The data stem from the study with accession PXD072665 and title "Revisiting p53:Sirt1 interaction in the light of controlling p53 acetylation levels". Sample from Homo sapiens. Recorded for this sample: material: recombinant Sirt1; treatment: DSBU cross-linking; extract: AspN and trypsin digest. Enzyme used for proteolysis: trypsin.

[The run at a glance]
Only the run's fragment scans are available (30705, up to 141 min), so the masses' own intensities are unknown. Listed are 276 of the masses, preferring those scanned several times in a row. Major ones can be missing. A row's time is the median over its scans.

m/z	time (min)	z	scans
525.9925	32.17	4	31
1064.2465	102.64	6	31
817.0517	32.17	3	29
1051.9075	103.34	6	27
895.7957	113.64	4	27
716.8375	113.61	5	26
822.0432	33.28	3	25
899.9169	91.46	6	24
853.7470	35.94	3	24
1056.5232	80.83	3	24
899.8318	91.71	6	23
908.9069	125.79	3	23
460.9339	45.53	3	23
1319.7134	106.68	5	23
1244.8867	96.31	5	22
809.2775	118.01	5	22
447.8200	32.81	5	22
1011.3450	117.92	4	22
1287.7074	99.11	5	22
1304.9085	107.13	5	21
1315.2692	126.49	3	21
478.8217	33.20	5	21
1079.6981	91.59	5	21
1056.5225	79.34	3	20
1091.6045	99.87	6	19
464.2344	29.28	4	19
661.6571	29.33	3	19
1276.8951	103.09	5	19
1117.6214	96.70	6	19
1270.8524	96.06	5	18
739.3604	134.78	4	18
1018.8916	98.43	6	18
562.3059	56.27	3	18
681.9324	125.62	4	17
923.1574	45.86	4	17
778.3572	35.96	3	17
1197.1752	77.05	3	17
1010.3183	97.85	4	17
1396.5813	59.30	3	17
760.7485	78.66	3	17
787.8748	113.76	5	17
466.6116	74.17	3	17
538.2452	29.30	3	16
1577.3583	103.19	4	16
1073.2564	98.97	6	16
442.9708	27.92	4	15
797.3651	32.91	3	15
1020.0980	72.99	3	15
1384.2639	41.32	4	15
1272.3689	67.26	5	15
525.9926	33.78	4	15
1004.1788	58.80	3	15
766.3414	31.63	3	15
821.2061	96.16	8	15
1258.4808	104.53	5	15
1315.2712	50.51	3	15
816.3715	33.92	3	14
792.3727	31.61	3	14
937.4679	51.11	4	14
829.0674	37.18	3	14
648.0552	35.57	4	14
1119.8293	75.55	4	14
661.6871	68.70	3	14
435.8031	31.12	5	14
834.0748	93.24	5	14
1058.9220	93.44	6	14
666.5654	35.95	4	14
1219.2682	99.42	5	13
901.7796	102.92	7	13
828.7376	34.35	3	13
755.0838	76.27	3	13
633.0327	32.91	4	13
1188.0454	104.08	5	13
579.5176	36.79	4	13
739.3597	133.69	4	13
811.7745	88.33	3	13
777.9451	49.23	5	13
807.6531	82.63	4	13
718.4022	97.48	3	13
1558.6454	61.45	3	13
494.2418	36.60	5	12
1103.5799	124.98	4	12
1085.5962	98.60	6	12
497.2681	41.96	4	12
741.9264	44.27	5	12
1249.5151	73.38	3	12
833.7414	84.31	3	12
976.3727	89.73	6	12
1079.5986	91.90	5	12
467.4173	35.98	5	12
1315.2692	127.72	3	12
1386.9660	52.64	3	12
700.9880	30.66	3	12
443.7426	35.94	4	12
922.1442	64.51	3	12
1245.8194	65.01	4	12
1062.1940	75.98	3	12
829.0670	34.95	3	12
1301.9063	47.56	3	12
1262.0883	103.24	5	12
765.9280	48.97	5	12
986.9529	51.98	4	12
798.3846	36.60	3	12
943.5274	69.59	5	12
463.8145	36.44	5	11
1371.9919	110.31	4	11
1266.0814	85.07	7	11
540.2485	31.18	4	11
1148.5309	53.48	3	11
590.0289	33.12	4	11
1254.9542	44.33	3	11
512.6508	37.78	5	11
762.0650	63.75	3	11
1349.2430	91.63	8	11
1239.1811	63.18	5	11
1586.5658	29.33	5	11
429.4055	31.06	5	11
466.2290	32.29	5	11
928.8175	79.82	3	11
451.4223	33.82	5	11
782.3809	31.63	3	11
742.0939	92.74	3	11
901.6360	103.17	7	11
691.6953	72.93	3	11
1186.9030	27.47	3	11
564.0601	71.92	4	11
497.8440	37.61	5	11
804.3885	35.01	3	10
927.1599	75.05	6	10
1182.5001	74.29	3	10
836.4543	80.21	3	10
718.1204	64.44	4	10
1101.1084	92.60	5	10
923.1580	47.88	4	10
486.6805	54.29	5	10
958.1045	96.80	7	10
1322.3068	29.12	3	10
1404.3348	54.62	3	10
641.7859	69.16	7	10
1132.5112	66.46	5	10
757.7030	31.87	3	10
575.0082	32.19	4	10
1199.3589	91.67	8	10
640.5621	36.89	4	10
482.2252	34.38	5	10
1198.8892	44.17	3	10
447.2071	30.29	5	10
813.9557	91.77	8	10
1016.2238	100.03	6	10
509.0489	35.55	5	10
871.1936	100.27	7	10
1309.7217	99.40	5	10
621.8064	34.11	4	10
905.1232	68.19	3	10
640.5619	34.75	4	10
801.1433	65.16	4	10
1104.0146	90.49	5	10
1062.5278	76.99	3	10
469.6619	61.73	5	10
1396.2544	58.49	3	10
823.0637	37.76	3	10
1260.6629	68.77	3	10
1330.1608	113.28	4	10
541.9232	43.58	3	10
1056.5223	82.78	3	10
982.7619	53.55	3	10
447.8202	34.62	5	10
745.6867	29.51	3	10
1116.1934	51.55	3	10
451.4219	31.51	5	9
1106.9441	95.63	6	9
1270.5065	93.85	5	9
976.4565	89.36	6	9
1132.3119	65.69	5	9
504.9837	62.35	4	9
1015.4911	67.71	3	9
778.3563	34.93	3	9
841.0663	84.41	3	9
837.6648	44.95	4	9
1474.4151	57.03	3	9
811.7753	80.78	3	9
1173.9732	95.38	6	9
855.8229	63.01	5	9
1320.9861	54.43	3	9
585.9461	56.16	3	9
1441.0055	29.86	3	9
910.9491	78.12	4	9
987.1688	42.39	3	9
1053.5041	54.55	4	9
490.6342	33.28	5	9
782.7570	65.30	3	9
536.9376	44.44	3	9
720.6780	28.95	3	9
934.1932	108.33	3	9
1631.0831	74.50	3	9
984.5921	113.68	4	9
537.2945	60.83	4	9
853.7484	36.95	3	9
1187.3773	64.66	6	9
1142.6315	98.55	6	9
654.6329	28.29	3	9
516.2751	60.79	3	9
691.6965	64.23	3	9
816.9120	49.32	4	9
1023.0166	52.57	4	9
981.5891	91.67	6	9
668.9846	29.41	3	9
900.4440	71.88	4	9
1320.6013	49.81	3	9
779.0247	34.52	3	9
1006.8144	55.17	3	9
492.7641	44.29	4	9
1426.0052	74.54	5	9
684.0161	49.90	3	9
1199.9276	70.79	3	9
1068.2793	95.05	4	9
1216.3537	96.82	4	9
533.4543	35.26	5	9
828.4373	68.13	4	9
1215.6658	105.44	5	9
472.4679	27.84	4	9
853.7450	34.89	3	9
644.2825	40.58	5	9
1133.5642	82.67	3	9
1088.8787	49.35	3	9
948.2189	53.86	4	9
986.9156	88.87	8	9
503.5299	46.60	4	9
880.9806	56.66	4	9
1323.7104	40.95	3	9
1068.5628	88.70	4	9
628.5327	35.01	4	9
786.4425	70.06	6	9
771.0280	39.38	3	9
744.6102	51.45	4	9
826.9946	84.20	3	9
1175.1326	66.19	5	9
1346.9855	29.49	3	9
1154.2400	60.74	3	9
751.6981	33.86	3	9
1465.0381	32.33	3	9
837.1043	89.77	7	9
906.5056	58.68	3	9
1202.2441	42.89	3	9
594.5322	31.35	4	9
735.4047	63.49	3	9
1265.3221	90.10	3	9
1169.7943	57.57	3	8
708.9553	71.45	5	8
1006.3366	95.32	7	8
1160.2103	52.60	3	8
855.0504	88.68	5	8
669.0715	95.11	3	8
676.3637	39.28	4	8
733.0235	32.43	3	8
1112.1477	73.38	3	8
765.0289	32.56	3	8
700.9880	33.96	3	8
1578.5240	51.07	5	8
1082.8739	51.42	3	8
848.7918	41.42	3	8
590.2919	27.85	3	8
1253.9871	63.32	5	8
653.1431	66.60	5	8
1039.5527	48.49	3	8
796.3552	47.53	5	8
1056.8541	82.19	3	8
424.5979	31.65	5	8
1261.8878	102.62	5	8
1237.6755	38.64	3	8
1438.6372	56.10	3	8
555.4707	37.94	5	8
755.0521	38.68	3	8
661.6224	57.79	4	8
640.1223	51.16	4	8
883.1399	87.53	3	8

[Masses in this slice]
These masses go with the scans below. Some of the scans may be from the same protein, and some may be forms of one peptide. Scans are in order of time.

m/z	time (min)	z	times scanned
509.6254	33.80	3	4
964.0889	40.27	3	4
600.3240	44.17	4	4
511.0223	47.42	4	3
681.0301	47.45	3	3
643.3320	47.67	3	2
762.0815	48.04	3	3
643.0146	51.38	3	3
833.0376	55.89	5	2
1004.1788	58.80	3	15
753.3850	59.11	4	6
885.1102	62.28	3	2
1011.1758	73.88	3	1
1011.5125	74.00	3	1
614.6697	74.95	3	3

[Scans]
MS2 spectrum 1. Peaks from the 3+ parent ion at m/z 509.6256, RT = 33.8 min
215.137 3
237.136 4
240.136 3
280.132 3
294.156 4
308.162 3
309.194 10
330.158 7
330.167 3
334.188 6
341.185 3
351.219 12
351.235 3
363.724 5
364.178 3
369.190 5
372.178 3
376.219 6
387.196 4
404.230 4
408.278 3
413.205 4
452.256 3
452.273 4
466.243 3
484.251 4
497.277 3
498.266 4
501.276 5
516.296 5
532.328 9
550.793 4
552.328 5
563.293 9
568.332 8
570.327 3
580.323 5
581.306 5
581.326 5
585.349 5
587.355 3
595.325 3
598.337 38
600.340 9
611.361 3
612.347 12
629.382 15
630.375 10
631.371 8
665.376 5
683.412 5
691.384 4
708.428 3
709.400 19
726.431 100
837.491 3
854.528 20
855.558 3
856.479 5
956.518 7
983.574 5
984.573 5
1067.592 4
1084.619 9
ID: LSEITEKPPRTQK (confidence 99%)
From: NAD-dependent protein deacetylase sirtuin-1 (SIRT1, Q96EB6)
Matched peaks: y3 (376.22) | y4 (532.33) | y5 (629.38) | y6 (726.43) | y6^2 (363.72) | y7 (854.53) | y8 (983.57) | y9 (1084.62) | b3 (330.17) | b9^2 (498.27) | y5-H2O (611.36) | y5-NH3 (612.35) | y6-H2O (708.43) | y6-NH3 (709.40) | y7-NH3 (837.49) | y9-NH3 (1067.59) | int PPR (351.22) | int EKPP (452.26) | int PPRTQ (580.32) | y8 iso1 (984.57)

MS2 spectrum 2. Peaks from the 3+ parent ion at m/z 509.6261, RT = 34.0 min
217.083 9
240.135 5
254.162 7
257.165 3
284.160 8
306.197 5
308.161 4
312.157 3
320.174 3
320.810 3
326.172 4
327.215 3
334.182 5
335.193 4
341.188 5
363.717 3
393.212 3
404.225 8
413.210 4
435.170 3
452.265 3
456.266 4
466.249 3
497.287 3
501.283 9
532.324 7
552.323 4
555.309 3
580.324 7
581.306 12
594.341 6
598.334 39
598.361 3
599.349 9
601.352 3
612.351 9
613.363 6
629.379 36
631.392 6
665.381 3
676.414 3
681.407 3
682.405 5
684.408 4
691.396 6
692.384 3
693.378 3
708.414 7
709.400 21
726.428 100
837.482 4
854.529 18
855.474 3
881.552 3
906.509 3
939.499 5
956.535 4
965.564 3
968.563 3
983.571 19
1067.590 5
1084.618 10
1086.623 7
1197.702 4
Same precursor as scan 1 and at about the same time. Shared peaks include that scan's y4, y5, y6, y6^2, y7, y8 and y9.
ID: LSEITEKPPRTQK (confidence 99%)
From: NAD-dependent protein deacetylase sirtuin-1 (SIRT1, Q96EB6)
Matched peaks: y4 (532.32) | y5 (629.38) | y6 (726.43) | y6^2 (363.72) | y7 (854.53) | y8 (983.57) | y9 (1084.62) | y10 (1197.70) | y10^2 (599.35) | y2-H2O (257.17) | y5-NH3 (612.35) | y6-H2O (708.41) | y6-NH3 (709.40) | y8-H2O (965.56) | y9-NH3 (1067.59) | b3-H2O (312.16) | int SE (217.08) | int PR (254.16) | int PPRT (452.27) | int PPRTQ (580.32)

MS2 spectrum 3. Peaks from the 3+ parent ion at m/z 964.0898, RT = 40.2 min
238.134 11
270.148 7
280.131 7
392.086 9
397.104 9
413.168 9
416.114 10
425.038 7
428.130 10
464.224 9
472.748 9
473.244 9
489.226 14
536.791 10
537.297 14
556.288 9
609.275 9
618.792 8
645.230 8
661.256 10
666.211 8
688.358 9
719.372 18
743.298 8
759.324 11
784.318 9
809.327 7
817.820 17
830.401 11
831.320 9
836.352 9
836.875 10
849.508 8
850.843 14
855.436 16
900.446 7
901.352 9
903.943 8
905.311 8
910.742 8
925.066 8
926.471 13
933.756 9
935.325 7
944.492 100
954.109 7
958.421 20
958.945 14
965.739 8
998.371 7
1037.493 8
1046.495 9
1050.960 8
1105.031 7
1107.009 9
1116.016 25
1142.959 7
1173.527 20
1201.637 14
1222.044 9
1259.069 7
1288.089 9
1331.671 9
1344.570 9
ID: SNDDLDVSESKGC(cam)MEEKPQEVQTSR + a sodium ion in place of a proton (+21.982 Da) (site open) (confidence 40%)
From: NAD-dependent protein deacetylase sirtuin-1 (SIRT1, Q96EB6), if the peptide is right
Matched peaks: y6 (719.37) | y8 (944.49) | y8^2 (472.75) | y9^2 (536.79) | y10 (1201.64) | y15^2 (903.94) | y19^2 (1116.02) | y20^2 (1173.53) | b7 (759.32) | y4-H2O (473.24) | y7-NH3 (830.40) | y8-H2O (926.47) | y8-NH3^2 (464.22) | y19-H2O^2 (1107.01) | b16-NH3^2 (901.35) | precursor-NH3^3 (958.42)

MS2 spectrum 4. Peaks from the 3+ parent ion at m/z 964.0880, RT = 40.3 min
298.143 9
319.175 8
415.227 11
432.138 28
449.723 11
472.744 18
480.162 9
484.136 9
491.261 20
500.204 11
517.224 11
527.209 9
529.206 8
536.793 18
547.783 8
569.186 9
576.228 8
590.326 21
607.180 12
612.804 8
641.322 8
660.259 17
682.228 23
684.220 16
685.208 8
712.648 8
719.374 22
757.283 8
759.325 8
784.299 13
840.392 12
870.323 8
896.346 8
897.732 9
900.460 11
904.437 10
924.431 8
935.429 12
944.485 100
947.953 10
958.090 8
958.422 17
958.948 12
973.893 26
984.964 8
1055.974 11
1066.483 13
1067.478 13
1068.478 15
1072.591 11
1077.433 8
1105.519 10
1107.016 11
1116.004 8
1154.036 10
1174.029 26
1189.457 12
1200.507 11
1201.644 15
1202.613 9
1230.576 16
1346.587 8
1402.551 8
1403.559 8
ID: SNDDLDVSESKGC(cam)MEEKPQEVQTSR and a sodium ion in place of a proton (+21.982 Da), position not fixed by the fragments (confidence 40%)
From: NAD-dependent protein deacetylase sirtuin-1 (SIRT1, Q96EB6), if the peptide is right
Matched peaks: y4 (491.26) | y5 (590.33) | y6 (719.37) | y8 (944.49) | y8^2 (472.74) | y9 (1072.59) | y9^2 (536.79) | y10 (1201.64) | y18^2 (1066.48) | y19^2 (1116.00) | b4 (432.14) | b6 (660.26) | b7 (759.33) | b17^2 (973.89) | b21^2 (1200.51) | y19-H2O^2 (1107.02) | b5-H2O (527.21) | b19-H2O^2 (1077.43) | precursor-H2O^3 (958.09) | precursor-NH3^3 (958.42)

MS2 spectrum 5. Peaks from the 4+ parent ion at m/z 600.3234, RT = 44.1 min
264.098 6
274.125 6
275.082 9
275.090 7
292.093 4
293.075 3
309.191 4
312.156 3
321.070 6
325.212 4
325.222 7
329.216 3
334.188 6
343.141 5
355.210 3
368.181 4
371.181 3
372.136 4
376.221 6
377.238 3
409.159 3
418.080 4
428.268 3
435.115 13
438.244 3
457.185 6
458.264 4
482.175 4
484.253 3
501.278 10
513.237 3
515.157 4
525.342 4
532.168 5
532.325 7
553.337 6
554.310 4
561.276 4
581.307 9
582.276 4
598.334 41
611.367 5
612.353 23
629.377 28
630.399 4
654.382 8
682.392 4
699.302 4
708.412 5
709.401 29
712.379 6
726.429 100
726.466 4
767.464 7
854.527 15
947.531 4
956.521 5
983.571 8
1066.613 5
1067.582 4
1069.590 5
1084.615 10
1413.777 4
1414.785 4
Compared with scan 2, the neutral mass is about 871.41 Da heavier. Shared peaks include that scan's y4, y5, y6, y7, y8 and y9.
ID: LC(cam)C(cam)NPVKLSEITEKPPRTQK (confidence 90%)
From: NAD-dependent protein deacetylase sirtuin-1 (SIRT1, Q96EB6)
Matched peaks: y3 (376.22) | y4 (532.33) | y5 (629.38) | y6 (726.43) | y7 (854.53) | y8 (983.57) | y9 (1084.62) | y12 (1413.78) | b2 (274.13) | y5-H2O (611.37) | y5-NH3 (612.35) | y6-NH3 (709.40) | y9-H2O (1066.61) | y9-NH3 (1067.58) | b8-H2O^2 (484.25) | int C(cam)N (275.08) | int C(cam)C(cam)-CO (293.08) | int C(cam)C(cam) (321.07) | int PRT (355.21) | int C(cam)NP (372.14) | int C(cam)C(cam)N (435.12) | int KLSE (458.26) | int PVKLS (525.34) | int C(cam)C(cam)NP (532.17) | int PVKLSE (654.38) | y12 iso1 (1414.79)

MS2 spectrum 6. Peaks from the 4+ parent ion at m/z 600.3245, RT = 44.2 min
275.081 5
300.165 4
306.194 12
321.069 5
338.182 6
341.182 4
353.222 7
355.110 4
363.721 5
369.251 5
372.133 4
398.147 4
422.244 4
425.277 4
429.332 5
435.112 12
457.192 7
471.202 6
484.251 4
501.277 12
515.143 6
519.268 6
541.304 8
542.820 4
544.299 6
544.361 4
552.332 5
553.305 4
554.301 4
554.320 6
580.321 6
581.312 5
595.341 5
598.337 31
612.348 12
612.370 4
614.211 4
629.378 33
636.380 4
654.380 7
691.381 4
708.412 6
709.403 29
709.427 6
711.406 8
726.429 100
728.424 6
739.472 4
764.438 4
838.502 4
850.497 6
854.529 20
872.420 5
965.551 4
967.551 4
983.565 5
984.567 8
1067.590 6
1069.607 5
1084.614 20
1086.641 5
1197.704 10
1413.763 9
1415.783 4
The same precursor as scan 5 and at about the same time. Shared peaks include scan 5's y5, y6, y7, y8, y9 and y12.
ID: LC(cam)C(cam)NPVKLSEITEKPPRTQK (confidence 90%)
From: NAD-dependent protein deacetylase sirtuin-1 (SIRT1, Q96EB6)
Matched peaks: y5 (629.38) | y6 (726.43) | y6^2 (363.72) | y7 (854.53) | y8 (983.57) | y9 (1084.61) | y9^2 (542.82) | y10 (1197.70) | y12 (1413.76) | y14^3 (552.33) | b7 (872.42) | y5-NH3 (612.35) | y6-H2O (708.41) | y6-NH3 (709.40) | y8-H2O (965.55) | y9-NH3 (1067.59) | b8-H2O^2 (484.25) | int C(cam)N (275.08) | int C(cam)C(cam) (321.07) | int C(cam)C(cam)N (435.11) | int C(cam)NPV (471.20) | int PPRTQ (580.32)

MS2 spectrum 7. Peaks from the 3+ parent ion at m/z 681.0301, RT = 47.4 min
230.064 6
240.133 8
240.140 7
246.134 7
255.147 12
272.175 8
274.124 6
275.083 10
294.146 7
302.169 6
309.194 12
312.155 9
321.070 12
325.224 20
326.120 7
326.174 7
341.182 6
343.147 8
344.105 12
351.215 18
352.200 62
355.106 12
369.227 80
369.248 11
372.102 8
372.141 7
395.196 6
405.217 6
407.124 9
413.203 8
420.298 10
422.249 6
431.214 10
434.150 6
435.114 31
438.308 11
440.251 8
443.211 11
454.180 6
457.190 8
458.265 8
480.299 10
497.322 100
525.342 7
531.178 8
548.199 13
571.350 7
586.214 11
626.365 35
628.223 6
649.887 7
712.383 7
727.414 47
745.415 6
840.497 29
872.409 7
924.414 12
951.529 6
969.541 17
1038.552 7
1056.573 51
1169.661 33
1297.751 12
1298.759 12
Relative to scan 5, the neutral mass is about 357.20 Da lighter. Recurring here: scan 5's b2. Shifted by that mass: that scan's y5 to 272.18 (y2 here), y6 to 369.23 (y3 here), y7 to 497.32 (y4 here), y8 to 626.37 (y5 here), y9 to 727.41 (y6 here).
ID: LC(cam)C(cam)NPVKLSEITEKPPR (confidence 99%)
From: NAD-dependent protein deacetylase sirtuin-1 (SIRT1, Q96EB6)
Matched peaks: y2 (272.18) | y3 (369.23) | y4 (497.32) | y5 (626.37) | y6 (727.41) | y7 (840.50) | y8 (969.54) | y9 (1056.57) | y10 (1169.66) | y11 (1297.75) | b2 (274.12) | b3 (434.15) | b4 (548.20) | b7 (872.41) | y2-NH3 (255.15) | y3-H2O (351.22) | y3-NH3 (352.20) | y4-NH3 (480.30) | y8-H2O (951.53) | b5-NH3 (628.22) | int C(cam)N (275.08) | int C(cam)C(cam) (321.07) | int PVK (325.22) | int SEIT (431.21) | int C(cam)C(cam)N (435.11) | int PVKL (438.31) | int KLSE (458.27) | int PVKLS (525.34) | y11 iso1 (1298.76)

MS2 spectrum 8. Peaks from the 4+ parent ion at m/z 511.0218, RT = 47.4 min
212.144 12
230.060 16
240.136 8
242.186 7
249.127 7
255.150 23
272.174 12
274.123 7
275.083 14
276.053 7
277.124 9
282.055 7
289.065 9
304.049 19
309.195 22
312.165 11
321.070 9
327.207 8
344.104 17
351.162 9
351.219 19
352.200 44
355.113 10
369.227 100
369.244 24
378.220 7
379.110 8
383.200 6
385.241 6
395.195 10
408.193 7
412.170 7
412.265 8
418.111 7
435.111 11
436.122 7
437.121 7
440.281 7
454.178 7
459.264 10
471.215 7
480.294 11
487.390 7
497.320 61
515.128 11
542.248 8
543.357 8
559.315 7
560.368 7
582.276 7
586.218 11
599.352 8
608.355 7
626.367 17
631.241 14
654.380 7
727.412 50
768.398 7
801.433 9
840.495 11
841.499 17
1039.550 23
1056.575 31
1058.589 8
Same neutral mass as scan 7, at another charge and at about the same time. Shared peaks include that scan's b2, y2, y3, y4, y5, y6, y7 and y9.
ID: LC(cam)C(cam)NPVKLSEITEKPPR (confidence 99%)
From: NAD-dependent protein deacetylase sirtuin-1 (SIRT1, Q96EB6)
Matched peaks: y2 (272.17) | y3 (369.23) | y4 (497.32) | y5 (626.37) | y6 (727.41) | y7 (840.50) | y9 (1056.58) | b2 (274.12) | y2-NH3 (255.15) | y3-H2O (351.22) | y3-NH3 (352.20) | y4-NH3 (480.29) | y5-H2O (608.36) | y9-NH3 (1039.55) | int KL (242.19) | int C(cam)N (275.08) | int C(cam)C(cam) (321.07) | int C(cam)C(cam)N (435.11)

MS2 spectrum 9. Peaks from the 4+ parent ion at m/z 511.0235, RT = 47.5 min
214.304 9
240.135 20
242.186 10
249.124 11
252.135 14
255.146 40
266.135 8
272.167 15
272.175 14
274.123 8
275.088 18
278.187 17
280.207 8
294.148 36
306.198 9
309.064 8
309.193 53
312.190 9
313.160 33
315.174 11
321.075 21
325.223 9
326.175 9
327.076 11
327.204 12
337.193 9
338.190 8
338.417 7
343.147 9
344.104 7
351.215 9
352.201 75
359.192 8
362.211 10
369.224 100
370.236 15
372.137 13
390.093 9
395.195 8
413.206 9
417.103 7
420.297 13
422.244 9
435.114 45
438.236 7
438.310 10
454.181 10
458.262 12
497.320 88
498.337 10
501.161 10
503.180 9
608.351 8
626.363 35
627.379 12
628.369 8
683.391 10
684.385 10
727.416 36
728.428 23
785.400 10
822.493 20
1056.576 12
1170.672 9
The same neutral mass as scan 7, in a different charge state and at about the same time. Recurring here: scan 7's b2, y2, y3, y4, y5, y6 and y9.
ID: LC(cam)C(cam)NPVKLSEITEKPPR (confidence 90%)
From: NAD-dependent protein deacetylase sirtuin-1 (SIRT1, Q96EB6)
Matched peaks: y2 (272.18) | y3 (369.22) | y4 (497.32) | y5 (626.36) | y6 (727.42) | y9 (1056.58) | b2 (274.12) | y2-NH3 (255.15) | y3-H2O (351.22) | y3-NH3 (352.20) | y5-H2O (608.35) | y7-H2O (822.49) | int PVK (325.22) | int TEK (359.19) | int C(cam)NP (372.14) | int C(cam)C(cam)N (435.11) | int PVKL (438.31) | int KLSE (458.26)

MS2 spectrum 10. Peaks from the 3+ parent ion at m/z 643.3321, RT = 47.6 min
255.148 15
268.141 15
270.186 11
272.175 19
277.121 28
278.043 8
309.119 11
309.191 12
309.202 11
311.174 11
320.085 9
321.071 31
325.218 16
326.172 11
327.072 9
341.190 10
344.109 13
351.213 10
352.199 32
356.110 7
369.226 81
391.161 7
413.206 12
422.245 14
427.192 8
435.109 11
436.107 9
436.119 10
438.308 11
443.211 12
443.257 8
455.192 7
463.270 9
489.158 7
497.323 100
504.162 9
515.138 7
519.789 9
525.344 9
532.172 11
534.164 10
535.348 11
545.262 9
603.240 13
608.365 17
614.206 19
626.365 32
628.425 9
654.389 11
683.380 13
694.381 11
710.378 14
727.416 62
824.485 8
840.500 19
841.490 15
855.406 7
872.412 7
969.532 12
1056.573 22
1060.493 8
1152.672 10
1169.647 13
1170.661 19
Against scan 8, this peptide measures about 113.08 Da lighter. The peaks in common include scan 8's y2, y3, y4, y5, y6, y7 and y9.
ID: C(cam)C(cam)NPVKLSEITEKPPR (confidence 99%)
From: NAD-dependent protein deacetylase sirtuin-1 (SIRT1, Q96EB6)
Matched peaks: y2 (272.18) | y3 (369.23) | y4 (497.32) | y5 (626.37) | y6 (727.42) | y7 (840.50) | y8 (969.53) | y9 (1056.57) | y10 (1169.65) | b2 (321.07) | b3 (435.11) | b4 (532.17) | b7 (872.41) | y2-NH3 (255.15) | y3-H2O (351.21) | y3-NH3 (352.20) | y6-NH3 (710.38) | y9-H2O^2 (519.79) | b4-NH3 (515.14) | b5-NH3 (614.21) | int NPV (311.17) | int PVKL (438.31) | int PVKLS (525.34) | int PVKLSE (654.39) | y10 iso1 (1170.66)

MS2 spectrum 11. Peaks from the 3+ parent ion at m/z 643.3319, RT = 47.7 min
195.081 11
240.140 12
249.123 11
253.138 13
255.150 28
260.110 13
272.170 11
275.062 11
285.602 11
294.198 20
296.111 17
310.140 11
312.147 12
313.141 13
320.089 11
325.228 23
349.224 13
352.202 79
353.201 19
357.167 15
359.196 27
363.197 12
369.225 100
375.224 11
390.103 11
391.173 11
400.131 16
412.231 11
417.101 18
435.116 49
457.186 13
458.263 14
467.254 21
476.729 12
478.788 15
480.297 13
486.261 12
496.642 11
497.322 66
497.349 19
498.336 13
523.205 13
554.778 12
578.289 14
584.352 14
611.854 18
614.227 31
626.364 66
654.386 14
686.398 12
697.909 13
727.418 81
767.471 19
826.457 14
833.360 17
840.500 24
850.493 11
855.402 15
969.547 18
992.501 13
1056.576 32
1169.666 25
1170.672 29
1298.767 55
The same precursor as scan 10 and at about the same time. The peaks in common include that scan's y3, y4, y5, y6, y7, y8, y9 and y10.
ID: C(cam)C(cam)NPVKLSEITEKPPR (confidence 98%)
From: NAD-dependent protein deacetylase sirtuin-1 (SIRT1, Q96EB6)
Matched peaks: y2 (272.17) | y3 (369.23) | y4 (497.32) | y5 (626.36) | y6 (727.42) | y7 (840.50) | y8 (969.55) | y9 (1056.58) | y10 (1169.67) | b3 (435.12) | y2-NH3 (255.15) | y3-NH3 (352.20) | y4-NH3 (480.30) | y7-NH3^2 (412.23) | b3-H2O (417.10) | b7-NH3 (855.40) | int PVK (325.23) | int TEK (359.20) | int KLSE (458.26) | int PVKLSE (654.39) | y10 iso1 (1170.67)

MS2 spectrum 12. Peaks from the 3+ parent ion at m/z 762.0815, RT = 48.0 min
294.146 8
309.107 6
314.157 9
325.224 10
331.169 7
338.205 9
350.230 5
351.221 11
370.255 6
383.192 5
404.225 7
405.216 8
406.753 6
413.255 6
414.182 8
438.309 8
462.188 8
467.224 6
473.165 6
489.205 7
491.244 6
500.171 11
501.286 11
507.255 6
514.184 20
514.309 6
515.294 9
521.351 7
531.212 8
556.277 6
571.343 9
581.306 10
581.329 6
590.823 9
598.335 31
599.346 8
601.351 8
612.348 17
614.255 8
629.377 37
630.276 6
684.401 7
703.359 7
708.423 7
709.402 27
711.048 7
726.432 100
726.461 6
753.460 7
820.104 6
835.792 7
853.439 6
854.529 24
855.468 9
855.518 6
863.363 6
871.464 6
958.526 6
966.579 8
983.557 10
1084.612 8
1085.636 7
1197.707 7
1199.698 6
Relative to scan 5, this peptide measures about 114.04 Da lighter. The peaks in common include scan 5's y5, y6, y7, y8 and y9.
ID: LCCNPVKLSEITEKPPRTQK (confidence 90%)
From: NAD-dependent protein deacetylase sirtuin-1 (SIRT1, Q96EB6)
Matched peaks: y5 (629.38) | y6 (726.43) | y7 (854.53) | y8 (983.56) | y9 (1084.61) | y10 (1197.71) | y10^2 (599.35) | b5 (531.21) | b6 (630.28) | b8 (871.46) | y4-H2O (514.31) | y4-NH3 (515.29) | y5-NH3 (612.35) | y6-H2O (708.42) | y6-NH3 (709.40) | b5-NH3 (514.18) | b8-H2O (853.44) | int PVK (325.22) | int CNPV (414.18) | int PVKL (438.31)

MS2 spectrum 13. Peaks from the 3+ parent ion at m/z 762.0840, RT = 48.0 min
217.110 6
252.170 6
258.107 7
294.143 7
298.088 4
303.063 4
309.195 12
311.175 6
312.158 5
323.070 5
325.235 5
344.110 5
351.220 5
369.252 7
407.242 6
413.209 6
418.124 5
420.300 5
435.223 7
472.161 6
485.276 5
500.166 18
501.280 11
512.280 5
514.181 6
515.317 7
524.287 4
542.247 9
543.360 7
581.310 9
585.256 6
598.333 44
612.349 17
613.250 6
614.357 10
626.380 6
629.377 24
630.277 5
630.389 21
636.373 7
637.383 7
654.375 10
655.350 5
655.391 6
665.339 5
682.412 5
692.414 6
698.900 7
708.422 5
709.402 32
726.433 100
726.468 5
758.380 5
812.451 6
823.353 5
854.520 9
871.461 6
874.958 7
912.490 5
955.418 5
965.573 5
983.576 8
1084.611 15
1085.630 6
The same precursor as scan 12 and at about the same time. Shared peaks include scan 12's b6, b8, y5, y6, y7, y8 and y9.
ID: LCCNPVKLSEITEKPPRTQK (confidence 90%)
From: NAD-dependent protein deacetylase sirtuin-1 (SIRT1, Q96EB6)
Matched peaks: y5 (629.38) | y6 (726.43) | y7 (854.52) | y8 (983.58) | y9 (1084.61) | b6 (630.28) | b7 (758.38) | b8 (871.46) | y5-NH3 (612.35) | y6-H2O (708.42) | y6-NH3 (709.40) | y8-H2O (965.57) | y11-NH3^2 (655.35) | b5-NH3 (514.18) | b6-NH3 (613.25) | int NPV (311.18) | int CCNP (418.12)

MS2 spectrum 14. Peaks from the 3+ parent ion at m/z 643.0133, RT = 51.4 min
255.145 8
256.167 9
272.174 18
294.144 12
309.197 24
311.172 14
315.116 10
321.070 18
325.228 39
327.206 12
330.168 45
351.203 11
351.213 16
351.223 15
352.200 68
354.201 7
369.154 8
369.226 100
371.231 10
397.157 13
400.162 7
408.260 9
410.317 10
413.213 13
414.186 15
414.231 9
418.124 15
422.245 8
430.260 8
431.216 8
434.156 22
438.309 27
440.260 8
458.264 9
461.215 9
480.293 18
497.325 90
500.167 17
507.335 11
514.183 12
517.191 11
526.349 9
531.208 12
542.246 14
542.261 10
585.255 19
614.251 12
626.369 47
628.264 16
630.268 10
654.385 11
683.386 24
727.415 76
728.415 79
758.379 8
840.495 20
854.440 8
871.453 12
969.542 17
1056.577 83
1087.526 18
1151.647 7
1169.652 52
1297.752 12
Compared with scan 8, this peptide measures about 114.04 Da lighter. Recurring here: that scan's y2, y3, y4, y5, y6, y7 and y9.
ID: LCCNPVKLSEITEKPPR (confidence 99%)
From: NAD-dependent protein deacetylase sirtuin-1 (SIRT1, Q96EB6)
Matched peaks: y2 (272.17) | y3 (369.23) | y4 (497.33) | y5 (626.37) | y6 (727.42) | y7 (840.50) | y8 (969.54) | y9 (1056.58) | y10 (1169.65) | y11 (1297.75) | b4 (434.16) | b5 (531.21) | b6 (630.27) | b7 (758.38) | b8 (871.45) | b10 (1087.53) | y2-NH3 (255.15) | y3-H2O (351.21) | y3-NH3 (352.20) | y4-NH3 (480.29) | y10-H2O (1151.65) | b5-NH3 (514.18) | b8-NH3 (854.44) | int NPV (311.17) | int CNP (315.12) | int CCN (321.07) | int PVK (325.23) | int LSE (330.17) | int CNPV (414.19) | int CCNP (418.12) | int SEIT (431.22) | int PVKL (438.31) | int KLSE (458.26) | int PVKLSE (654.39)

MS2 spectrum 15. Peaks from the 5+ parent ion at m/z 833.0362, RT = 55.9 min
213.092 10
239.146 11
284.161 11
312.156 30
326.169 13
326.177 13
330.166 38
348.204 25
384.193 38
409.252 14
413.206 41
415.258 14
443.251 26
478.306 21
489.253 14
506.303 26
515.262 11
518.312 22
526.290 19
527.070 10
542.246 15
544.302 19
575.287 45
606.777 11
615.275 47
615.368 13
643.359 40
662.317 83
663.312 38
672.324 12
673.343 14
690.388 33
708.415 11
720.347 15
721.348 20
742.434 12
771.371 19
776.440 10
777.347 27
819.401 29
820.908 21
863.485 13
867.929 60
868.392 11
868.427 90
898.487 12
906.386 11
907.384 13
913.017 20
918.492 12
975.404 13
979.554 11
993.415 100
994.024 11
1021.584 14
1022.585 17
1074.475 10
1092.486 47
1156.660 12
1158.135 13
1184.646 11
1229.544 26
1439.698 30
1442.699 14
ID: LSEITEKPPRTQKELAYLSELPPTPLHVSEDSSSPER (confidence 90%)
From: NAD-dependent protein deacetylase sirtuin-1 (SIRT1, Q96EB6)
Matched peaks: y5 (575.29) | y6 (662.32) | y7 (777.35) | y8 (906.39) | y9 (993.42) | y10 (1092.49) | y11 (1229.54) | y11^2 (615.28) | y13 (1439.70) | y13^2 (720.35) | y15^2 (819.40) | y16^2 (867.93) | b3 (330.17) | b4 (443.25) | b5 (544.30) | b6 (673.34) | b8 (898.49) | y3-NH3 (384.19) | y9-H2O (975.40) | y10-H2O (1074.48) | y12-NH3^2 (663.31) | b3-H2O (312.16) | b5-H2O (526.29) | a4 (415.26) | int PLH (348.20) | int PPTPL (506.30) | int PPTPLH (643.36) | int PPRTQK (708.42) | y16^2 iso1 (868.43)

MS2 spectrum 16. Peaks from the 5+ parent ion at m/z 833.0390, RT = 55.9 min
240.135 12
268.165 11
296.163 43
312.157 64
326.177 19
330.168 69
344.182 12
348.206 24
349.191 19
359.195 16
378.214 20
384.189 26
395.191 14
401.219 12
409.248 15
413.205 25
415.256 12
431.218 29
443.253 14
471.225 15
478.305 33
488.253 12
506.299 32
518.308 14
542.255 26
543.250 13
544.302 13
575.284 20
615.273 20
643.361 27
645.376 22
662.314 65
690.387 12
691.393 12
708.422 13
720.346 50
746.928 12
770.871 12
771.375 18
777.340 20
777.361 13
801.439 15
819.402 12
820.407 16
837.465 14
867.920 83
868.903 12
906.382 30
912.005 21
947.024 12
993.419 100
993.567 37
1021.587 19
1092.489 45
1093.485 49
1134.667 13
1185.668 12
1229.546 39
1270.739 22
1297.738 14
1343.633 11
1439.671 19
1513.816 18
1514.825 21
Same precursor as scan 15 and at about the same time. Recurring here: that scan's y9, y10, y11, y11^2, y13, y13^2, y15^2 and y16^2.
ID: LSEITEKPPRTQKELAYLSELPPTPLHVSEDSSSPER (confidence 90%)
From: NAD-dependent protein deacetylase sirtuin-1 (SIRT1, Q96EB6)
Matched peaks: y3 (401.22) | y4 (488.25) | y5 (575.28) | y6 (662.31) | y7 (777.34) | y8 (906.38) | y9 (993.42) | y10 (1092.49) | y11 (1229.55) | y11^2 (615.27) | y13 (1439.67) | y13^2 (720.35) | y14^2 (770.87) | y15^2 (819.40) | y16^2 (867.92) | b3 (330.17) | b4 (443.25) | b5 (544.30) | b7 (801.44) | y3-NH3 (384.19) | y4-NH3 (471.23) | b3-H2O (312.16) | a4 (415.26) | int PPT (296.16) | int EIT (344.18) | int PLH (348.21) | int TEK (359.20) | int LPPT (409.25) | int SEIT (431.22) | int PPTPL (506.30) | int PPTPLH (643.36) | int PTPLHV (645.38) | int PPRTQK (708.42) | y14^2 iso1 (771.38) | y10 iso1 (1093.49)

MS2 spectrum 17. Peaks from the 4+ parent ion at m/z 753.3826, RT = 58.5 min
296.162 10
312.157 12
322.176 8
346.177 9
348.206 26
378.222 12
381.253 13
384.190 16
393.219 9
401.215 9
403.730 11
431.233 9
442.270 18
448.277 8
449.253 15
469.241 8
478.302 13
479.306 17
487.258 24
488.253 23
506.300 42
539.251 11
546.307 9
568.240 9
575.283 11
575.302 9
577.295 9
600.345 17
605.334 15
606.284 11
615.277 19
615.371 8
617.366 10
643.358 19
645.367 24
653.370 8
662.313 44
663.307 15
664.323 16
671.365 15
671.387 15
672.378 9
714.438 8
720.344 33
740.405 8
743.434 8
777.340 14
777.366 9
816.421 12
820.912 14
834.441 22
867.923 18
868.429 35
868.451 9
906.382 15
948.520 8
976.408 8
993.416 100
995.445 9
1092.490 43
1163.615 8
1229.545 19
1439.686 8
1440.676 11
Compared with scan 15, the neutral mass is about 1150.64 Da lighter. Recurring here: scan 15's y8, y9, y10, y11, y11^2, y13, y13^2 and y16^2.
ID: TQKELAYLSELPPTPLHVSEDSSSPER (confidence 99%)
From: NAD-dependent protein deacetylase sirtuin-1 (SIRT1, Q96EB6)
Matched peaks: y3 (401.22) | y4 (488.25) | y5 (575.28) | y6 (662.31) | y7 (777.34) | y8 (906.38) | y9 (993.42) | y10 (1092.49) | y11 (1229.55) | y11^2 (615.28) | y13 (1439.69) | y13^2 (720.34) | y16^2 (867.92) | b4 (487.26) | b5 (600.35) | b6 (671.37) | b7 (834.44) | b10 (1163.62) | y3-NH3 (384.19) | y9-NH3 (976.41) | y12-NH3^2 (663.31) | b4-H2O (469.24) | b6-H2O (653.37) | b7-H2O (816.42) | int PPT (296.16) | int PLH (348.21) | int PPTP (393.22) | int KELA (442.27) | int TPLH (449.25) | int PPTPL (506.30) | int PTPLH (546.31) | int PPTPLH (643.36) | y16^2 iso1 (868.43)

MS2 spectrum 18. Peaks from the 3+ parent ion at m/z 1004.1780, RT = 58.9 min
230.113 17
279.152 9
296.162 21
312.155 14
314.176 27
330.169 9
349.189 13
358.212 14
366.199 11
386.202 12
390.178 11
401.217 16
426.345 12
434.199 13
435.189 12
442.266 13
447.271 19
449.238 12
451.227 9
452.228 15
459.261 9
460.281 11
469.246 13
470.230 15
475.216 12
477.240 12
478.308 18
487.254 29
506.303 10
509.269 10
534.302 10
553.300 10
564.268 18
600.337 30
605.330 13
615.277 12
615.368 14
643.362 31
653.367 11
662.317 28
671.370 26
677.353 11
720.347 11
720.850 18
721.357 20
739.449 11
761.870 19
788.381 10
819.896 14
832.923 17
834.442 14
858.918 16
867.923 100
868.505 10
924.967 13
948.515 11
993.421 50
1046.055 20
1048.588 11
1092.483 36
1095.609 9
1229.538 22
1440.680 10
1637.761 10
The same neutral mass as scan 17, at another charge and at about the same time. The peaks in common include scan 17's y3, y6, y9, y10, y11, y11^2, y13^2 and y16^2.
ID: TQKELAYLSELPPTPLHVSEDSSSPER (confidence 99%)
From: NAD-dependent protein deacetylase sirtuin-1 (SIRT1, Q96EB6)
Matched peaks: y3 (401.22) | y6 (662.32) | y9 (993.42) | y10 (1092.48) | y11 (1229.54) | y11^2 (615.28) | y13^2 (720.35) | y15 (1637.76) | y16^2 (867.92) | b2 (230.11) | b3 (358.21) | b4 (487.25) | b5 (600.34) | b6 (671.37) | b7 (834.44) | y14-H2O^2 (761.87) | y16-H2O^2 (858.92) | b4-H2O (469.25) | b4-NH3 (470.23) | b6-H2O (653.37) | b9-NH3^2 (509.27) | a4 (459.26) | int PPT (296.16) | int LSE-H2O (312.16) | int LSE (330.17) | int KELA (442.27) | int PLHV (447.27) | int ELAY (477.24) | int PPTPL (506.30) | int PPTPLH (643.36) | y13^2 iso1 (720.85) | y13^2 iso2 (721.36)

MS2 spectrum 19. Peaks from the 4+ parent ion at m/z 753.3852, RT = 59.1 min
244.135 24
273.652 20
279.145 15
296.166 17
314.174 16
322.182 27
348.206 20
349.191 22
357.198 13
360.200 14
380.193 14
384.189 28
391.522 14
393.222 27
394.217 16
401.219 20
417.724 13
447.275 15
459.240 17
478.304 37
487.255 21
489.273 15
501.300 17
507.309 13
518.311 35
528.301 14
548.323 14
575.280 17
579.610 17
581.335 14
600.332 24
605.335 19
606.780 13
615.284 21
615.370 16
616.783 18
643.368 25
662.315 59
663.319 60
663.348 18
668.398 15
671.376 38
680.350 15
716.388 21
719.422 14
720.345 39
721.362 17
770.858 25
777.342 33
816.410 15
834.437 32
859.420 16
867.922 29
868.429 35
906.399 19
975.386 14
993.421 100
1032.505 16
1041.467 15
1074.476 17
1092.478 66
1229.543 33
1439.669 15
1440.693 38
The same neutral mass as scan 18, in a different charge state and at about the same time. Shared peaks include that scan's y3, y6, y9, y10, y11, y11^2, y13^2 and y16^2.
ID: TQKELAYLSELPPTPLHVSEDSSSPER (confidence 99%)
From: NAD-dependent protein deacetylase sirtuin-1 (SIRT1, Q96EB6)
Matched peaks: y3 (401.22) | y5 (575.28) | y6 (662.32) | y7 (777.34) | y8 (906.40) | y9 (993.42) | y10 (1092.48) | y11 (1229.54) | y11^2 (615.28) | y13 (1439.67) | y13^2 (720.35) | y14^2 (770.86) | y16^2 (867.92) | y19^2 (1032.51) | b4 (487.26) | b4^2 (244.14) | b5 (600.33) | b6 (671.38) | b7 (834.44) | b7^2 (417.72) | y3-NH3 (384.19) | y10-H2O (1074.48) | y16-NH3^2 (859.42) | int ELA (314.17) | int PLH (348.21) | int PLHV (447.28) | int PLHVSE (663.35) | y16^2 iso1 (868.43)

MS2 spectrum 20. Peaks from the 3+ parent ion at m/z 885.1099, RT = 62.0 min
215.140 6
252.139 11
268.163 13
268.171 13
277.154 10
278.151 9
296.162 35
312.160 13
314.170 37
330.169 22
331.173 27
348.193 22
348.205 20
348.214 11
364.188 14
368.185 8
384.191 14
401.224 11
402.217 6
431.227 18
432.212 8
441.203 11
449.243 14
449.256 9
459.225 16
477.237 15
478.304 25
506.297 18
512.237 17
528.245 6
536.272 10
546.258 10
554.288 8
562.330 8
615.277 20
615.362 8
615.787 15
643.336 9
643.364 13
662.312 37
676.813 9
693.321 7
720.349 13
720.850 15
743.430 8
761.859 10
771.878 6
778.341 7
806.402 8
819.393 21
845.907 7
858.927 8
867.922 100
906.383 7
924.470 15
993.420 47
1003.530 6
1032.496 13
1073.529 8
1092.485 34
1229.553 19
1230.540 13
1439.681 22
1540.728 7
Compared with scan 17, this peptide measures about 357.19 Da lighter. Recurring here: scan 17's y8, y9, y10, y11, y11^2, y13, y13^2 and y16^2. Moved by the same mass: that scan's b6 to 314.17 (b3 here), b7 to 477.24 (b4 here).
ID: ELAYLSELPPTPLHVSEDSSSPER (confidence 99%)
From: NAD-dependent protein deacetylase sirtuin-1 (SIRT1, Q96EB6)
Matched peaks: y6 (662.31) | y8 (906.38) | y9 (993.42) | y10 (1092.49) | y11 (1229.55) | y11^2 (615.28) | y13 (1439.68) | y13^2 (720.35) | y14 (1540.73) | y15^2 (819.39) | y16^2 (867.92) | y17^2 (924.47) | y19^2 (1032.50) | b3 (314.17) | b4 (477.24) | b7 (806.40) | y3-NH3 (384.19) | y14-H2O^2 (761.86) | y16-H2O^2 (858.93) | b3-H2O (296.16) | b4-H2O (459.23) | a2 (215.14) | a4 (449.24) | int YL (277.15) | int LSE (330.17) | int LAY (348.19) | int PLH (348.21) | int YLS (364.19) | int TPLH (449.26) | int PPTPL (506.30) | int PPTPLH (643.36) | y13^2 iso1 (720.85)

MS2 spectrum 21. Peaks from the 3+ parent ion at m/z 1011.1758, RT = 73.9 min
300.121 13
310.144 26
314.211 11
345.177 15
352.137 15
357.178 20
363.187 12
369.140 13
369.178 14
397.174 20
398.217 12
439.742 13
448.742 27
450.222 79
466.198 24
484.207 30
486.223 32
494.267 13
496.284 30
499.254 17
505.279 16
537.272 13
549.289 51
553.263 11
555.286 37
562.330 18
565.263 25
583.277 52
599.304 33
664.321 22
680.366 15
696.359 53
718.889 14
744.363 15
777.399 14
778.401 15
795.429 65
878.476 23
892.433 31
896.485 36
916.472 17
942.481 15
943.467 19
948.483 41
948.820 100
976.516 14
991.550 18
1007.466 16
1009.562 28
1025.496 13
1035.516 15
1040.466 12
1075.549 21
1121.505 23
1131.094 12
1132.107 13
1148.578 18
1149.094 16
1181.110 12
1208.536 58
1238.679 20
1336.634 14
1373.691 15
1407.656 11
ID: TSPPDSSVIVTLLDQAAKSNDDLDVSESK (confidence 90%)
From: NAD-dependent protein deacetylase sirtuin-1 (SIRT1, Q96EB6)
Matched peaks: y3 (363.19) | y4 (450.22) | y5 (549.29) | y6 (664.32) | y7 (777.40) | y8 (892.43) | y9 (1007.47) | y10 (1121.51) | y11 (1208.54) | y12 (1336.63) | y13 (1407.66) | y21^2 (1131.09) | y26^2 (1373.69) | y27^3 (948.48) | y3-H2O (345.18) | int PDS (300.12) | int PPD (310.14) | int IVT (314.21) | int LDQ (357.18) | int SPPD (397.17) | int PPDSS (484.21) | int PDSSV (486.22) | int PPDSSV (583.28) | int PDSSVI (599.30) | y27^3 iso1 (948.82)

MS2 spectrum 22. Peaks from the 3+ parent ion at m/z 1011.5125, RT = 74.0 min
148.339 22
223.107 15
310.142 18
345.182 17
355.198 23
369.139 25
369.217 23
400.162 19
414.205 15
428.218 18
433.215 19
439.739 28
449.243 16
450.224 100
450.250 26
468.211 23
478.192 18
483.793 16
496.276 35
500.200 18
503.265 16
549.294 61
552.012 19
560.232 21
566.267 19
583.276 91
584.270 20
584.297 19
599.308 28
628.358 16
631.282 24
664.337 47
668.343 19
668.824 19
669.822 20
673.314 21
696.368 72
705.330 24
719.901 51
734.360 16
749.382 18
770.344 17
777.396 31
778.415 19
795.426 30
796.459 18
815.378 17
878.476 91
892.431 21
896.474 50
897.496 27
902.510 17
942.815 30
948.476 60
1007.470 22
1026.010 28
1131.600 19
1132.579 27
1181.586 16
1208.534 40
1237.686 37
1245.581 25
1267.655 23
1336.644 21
ID: TSPPDSSVIVTLLDQAAKSNDDLDVSESK via the M+1 peak (confidence 90%)
From: NAD-dependent protein deacetylase sirtuin-1 (SIRT1, Q96EB6)
Matched peaks: y4 (450.22) | y5 (549.29) | y7 (777.40) | y8 (892.43) | y9 (1007.47) | y11 (1208.53) | y12 (1336.64) | y12^2 (668.82) | y24^2 (1267.66) | y3-H2O (345.18)

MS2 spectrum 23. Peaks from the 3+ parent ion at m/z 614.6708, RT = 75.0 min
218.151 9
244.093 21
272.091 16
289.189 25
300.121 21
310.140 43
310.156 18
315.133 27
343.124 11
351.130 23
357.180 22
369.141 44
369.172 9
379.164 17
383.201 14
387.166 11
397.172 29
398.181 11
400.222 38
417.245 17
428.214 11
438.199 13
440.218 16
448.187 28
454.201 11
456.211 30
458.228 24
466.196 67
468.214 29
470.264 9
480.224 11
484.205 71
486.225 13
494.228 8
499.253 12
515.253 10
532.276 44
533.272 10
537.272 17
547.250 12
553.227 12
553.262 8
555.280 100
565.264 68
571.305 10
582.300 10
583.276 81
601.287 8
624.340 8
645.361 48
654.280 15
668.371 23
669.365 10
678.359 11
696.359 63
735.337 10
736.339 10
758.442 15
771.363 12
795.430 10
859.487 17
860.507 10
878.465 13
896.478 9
ID: TSPPDSSVIVTLLDQAAK (confidence 90%)
From: NAD-dependent protein deacetylase sirtuin-1 (SIRT1, Q96EB6)
Matched peaks: y2 (218.15) | y3 (289.19) | y4 (417.25) | y5 (532.28) | y6 (645.36) | y7 (758.44) | y8 (859.49) | b8 (771.36) | y4-NH3 (400.22) | y5-NH3 (515.25) | b7-H2O (654.28)

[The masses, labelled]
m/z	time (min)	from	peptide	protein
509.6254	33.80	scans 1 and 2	LSEITEKPPRTQK	SIRT1
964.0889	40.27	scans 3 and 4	SNDDLDVSESKGC(cam)MEEKPQEVQTSR + a sodium ion in place of a proton (+21.982 Da) (site open) (only a guess)	SIRT1, if the peptide is right
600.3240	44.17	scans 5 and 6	LC(cam)C(cam)NPVKLSEITEKPPRTQK	SIRT1
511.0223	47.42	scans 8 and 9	LC(cam)C(cam)NPVKLSEITEKPPR	SIRT1
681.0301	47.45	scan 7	LC(cam)C(cam)NPVKLSEITEKPPR	SIRT1
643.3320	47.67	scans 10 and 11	C(cam)C(cam)NPVKLSEITEKPPR	SIRT1
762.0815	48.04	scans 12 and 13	LCCNPVKLSEITEKPPRTQK	SIRT1
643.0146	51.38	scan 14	LCCNPVKLSEITEKPPR	SIRT1
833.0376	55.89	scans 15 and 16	LSEITEKPPRTQKELAYLSELPPTPLHVSEDSSSPER	SIRT1
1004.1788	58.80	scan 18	TQKELAYLSELPPTPLHVSEDSSSPER	SIRT1
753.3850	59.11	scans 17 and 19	TQKELAYLSELPPTPLHVSEDSSSPER	SIRT1
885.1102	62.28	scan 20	ELAYLSELPPTPLHVSEDSSSPER	SIRT1
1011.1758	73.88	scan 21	TSPPDSSVIVTLLDQAAKSNDDLDVSESK	SIRT1
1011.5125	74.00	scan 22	TSPPDSSVIVTLLDQAAKSNDDLDVSESK via the M+1 peak	SIRT1
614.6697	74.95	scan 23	TSPPDSSVIVTLLDQAAK	SIRT1

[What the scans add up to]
- Scans 1, 2, 5, 6, 7, 8, 9, 10, 11, 12, 13, 14, 15, 16, 17, 18, 19, 20, 21, 22 and 23: 9 peptides of NAD-dependent protein deacetylase sirtuin-1 (SIRT1, Q96EB6). These scans cover residues 500-572 of its 747 residues. Scans 3 and 4 may belong here too.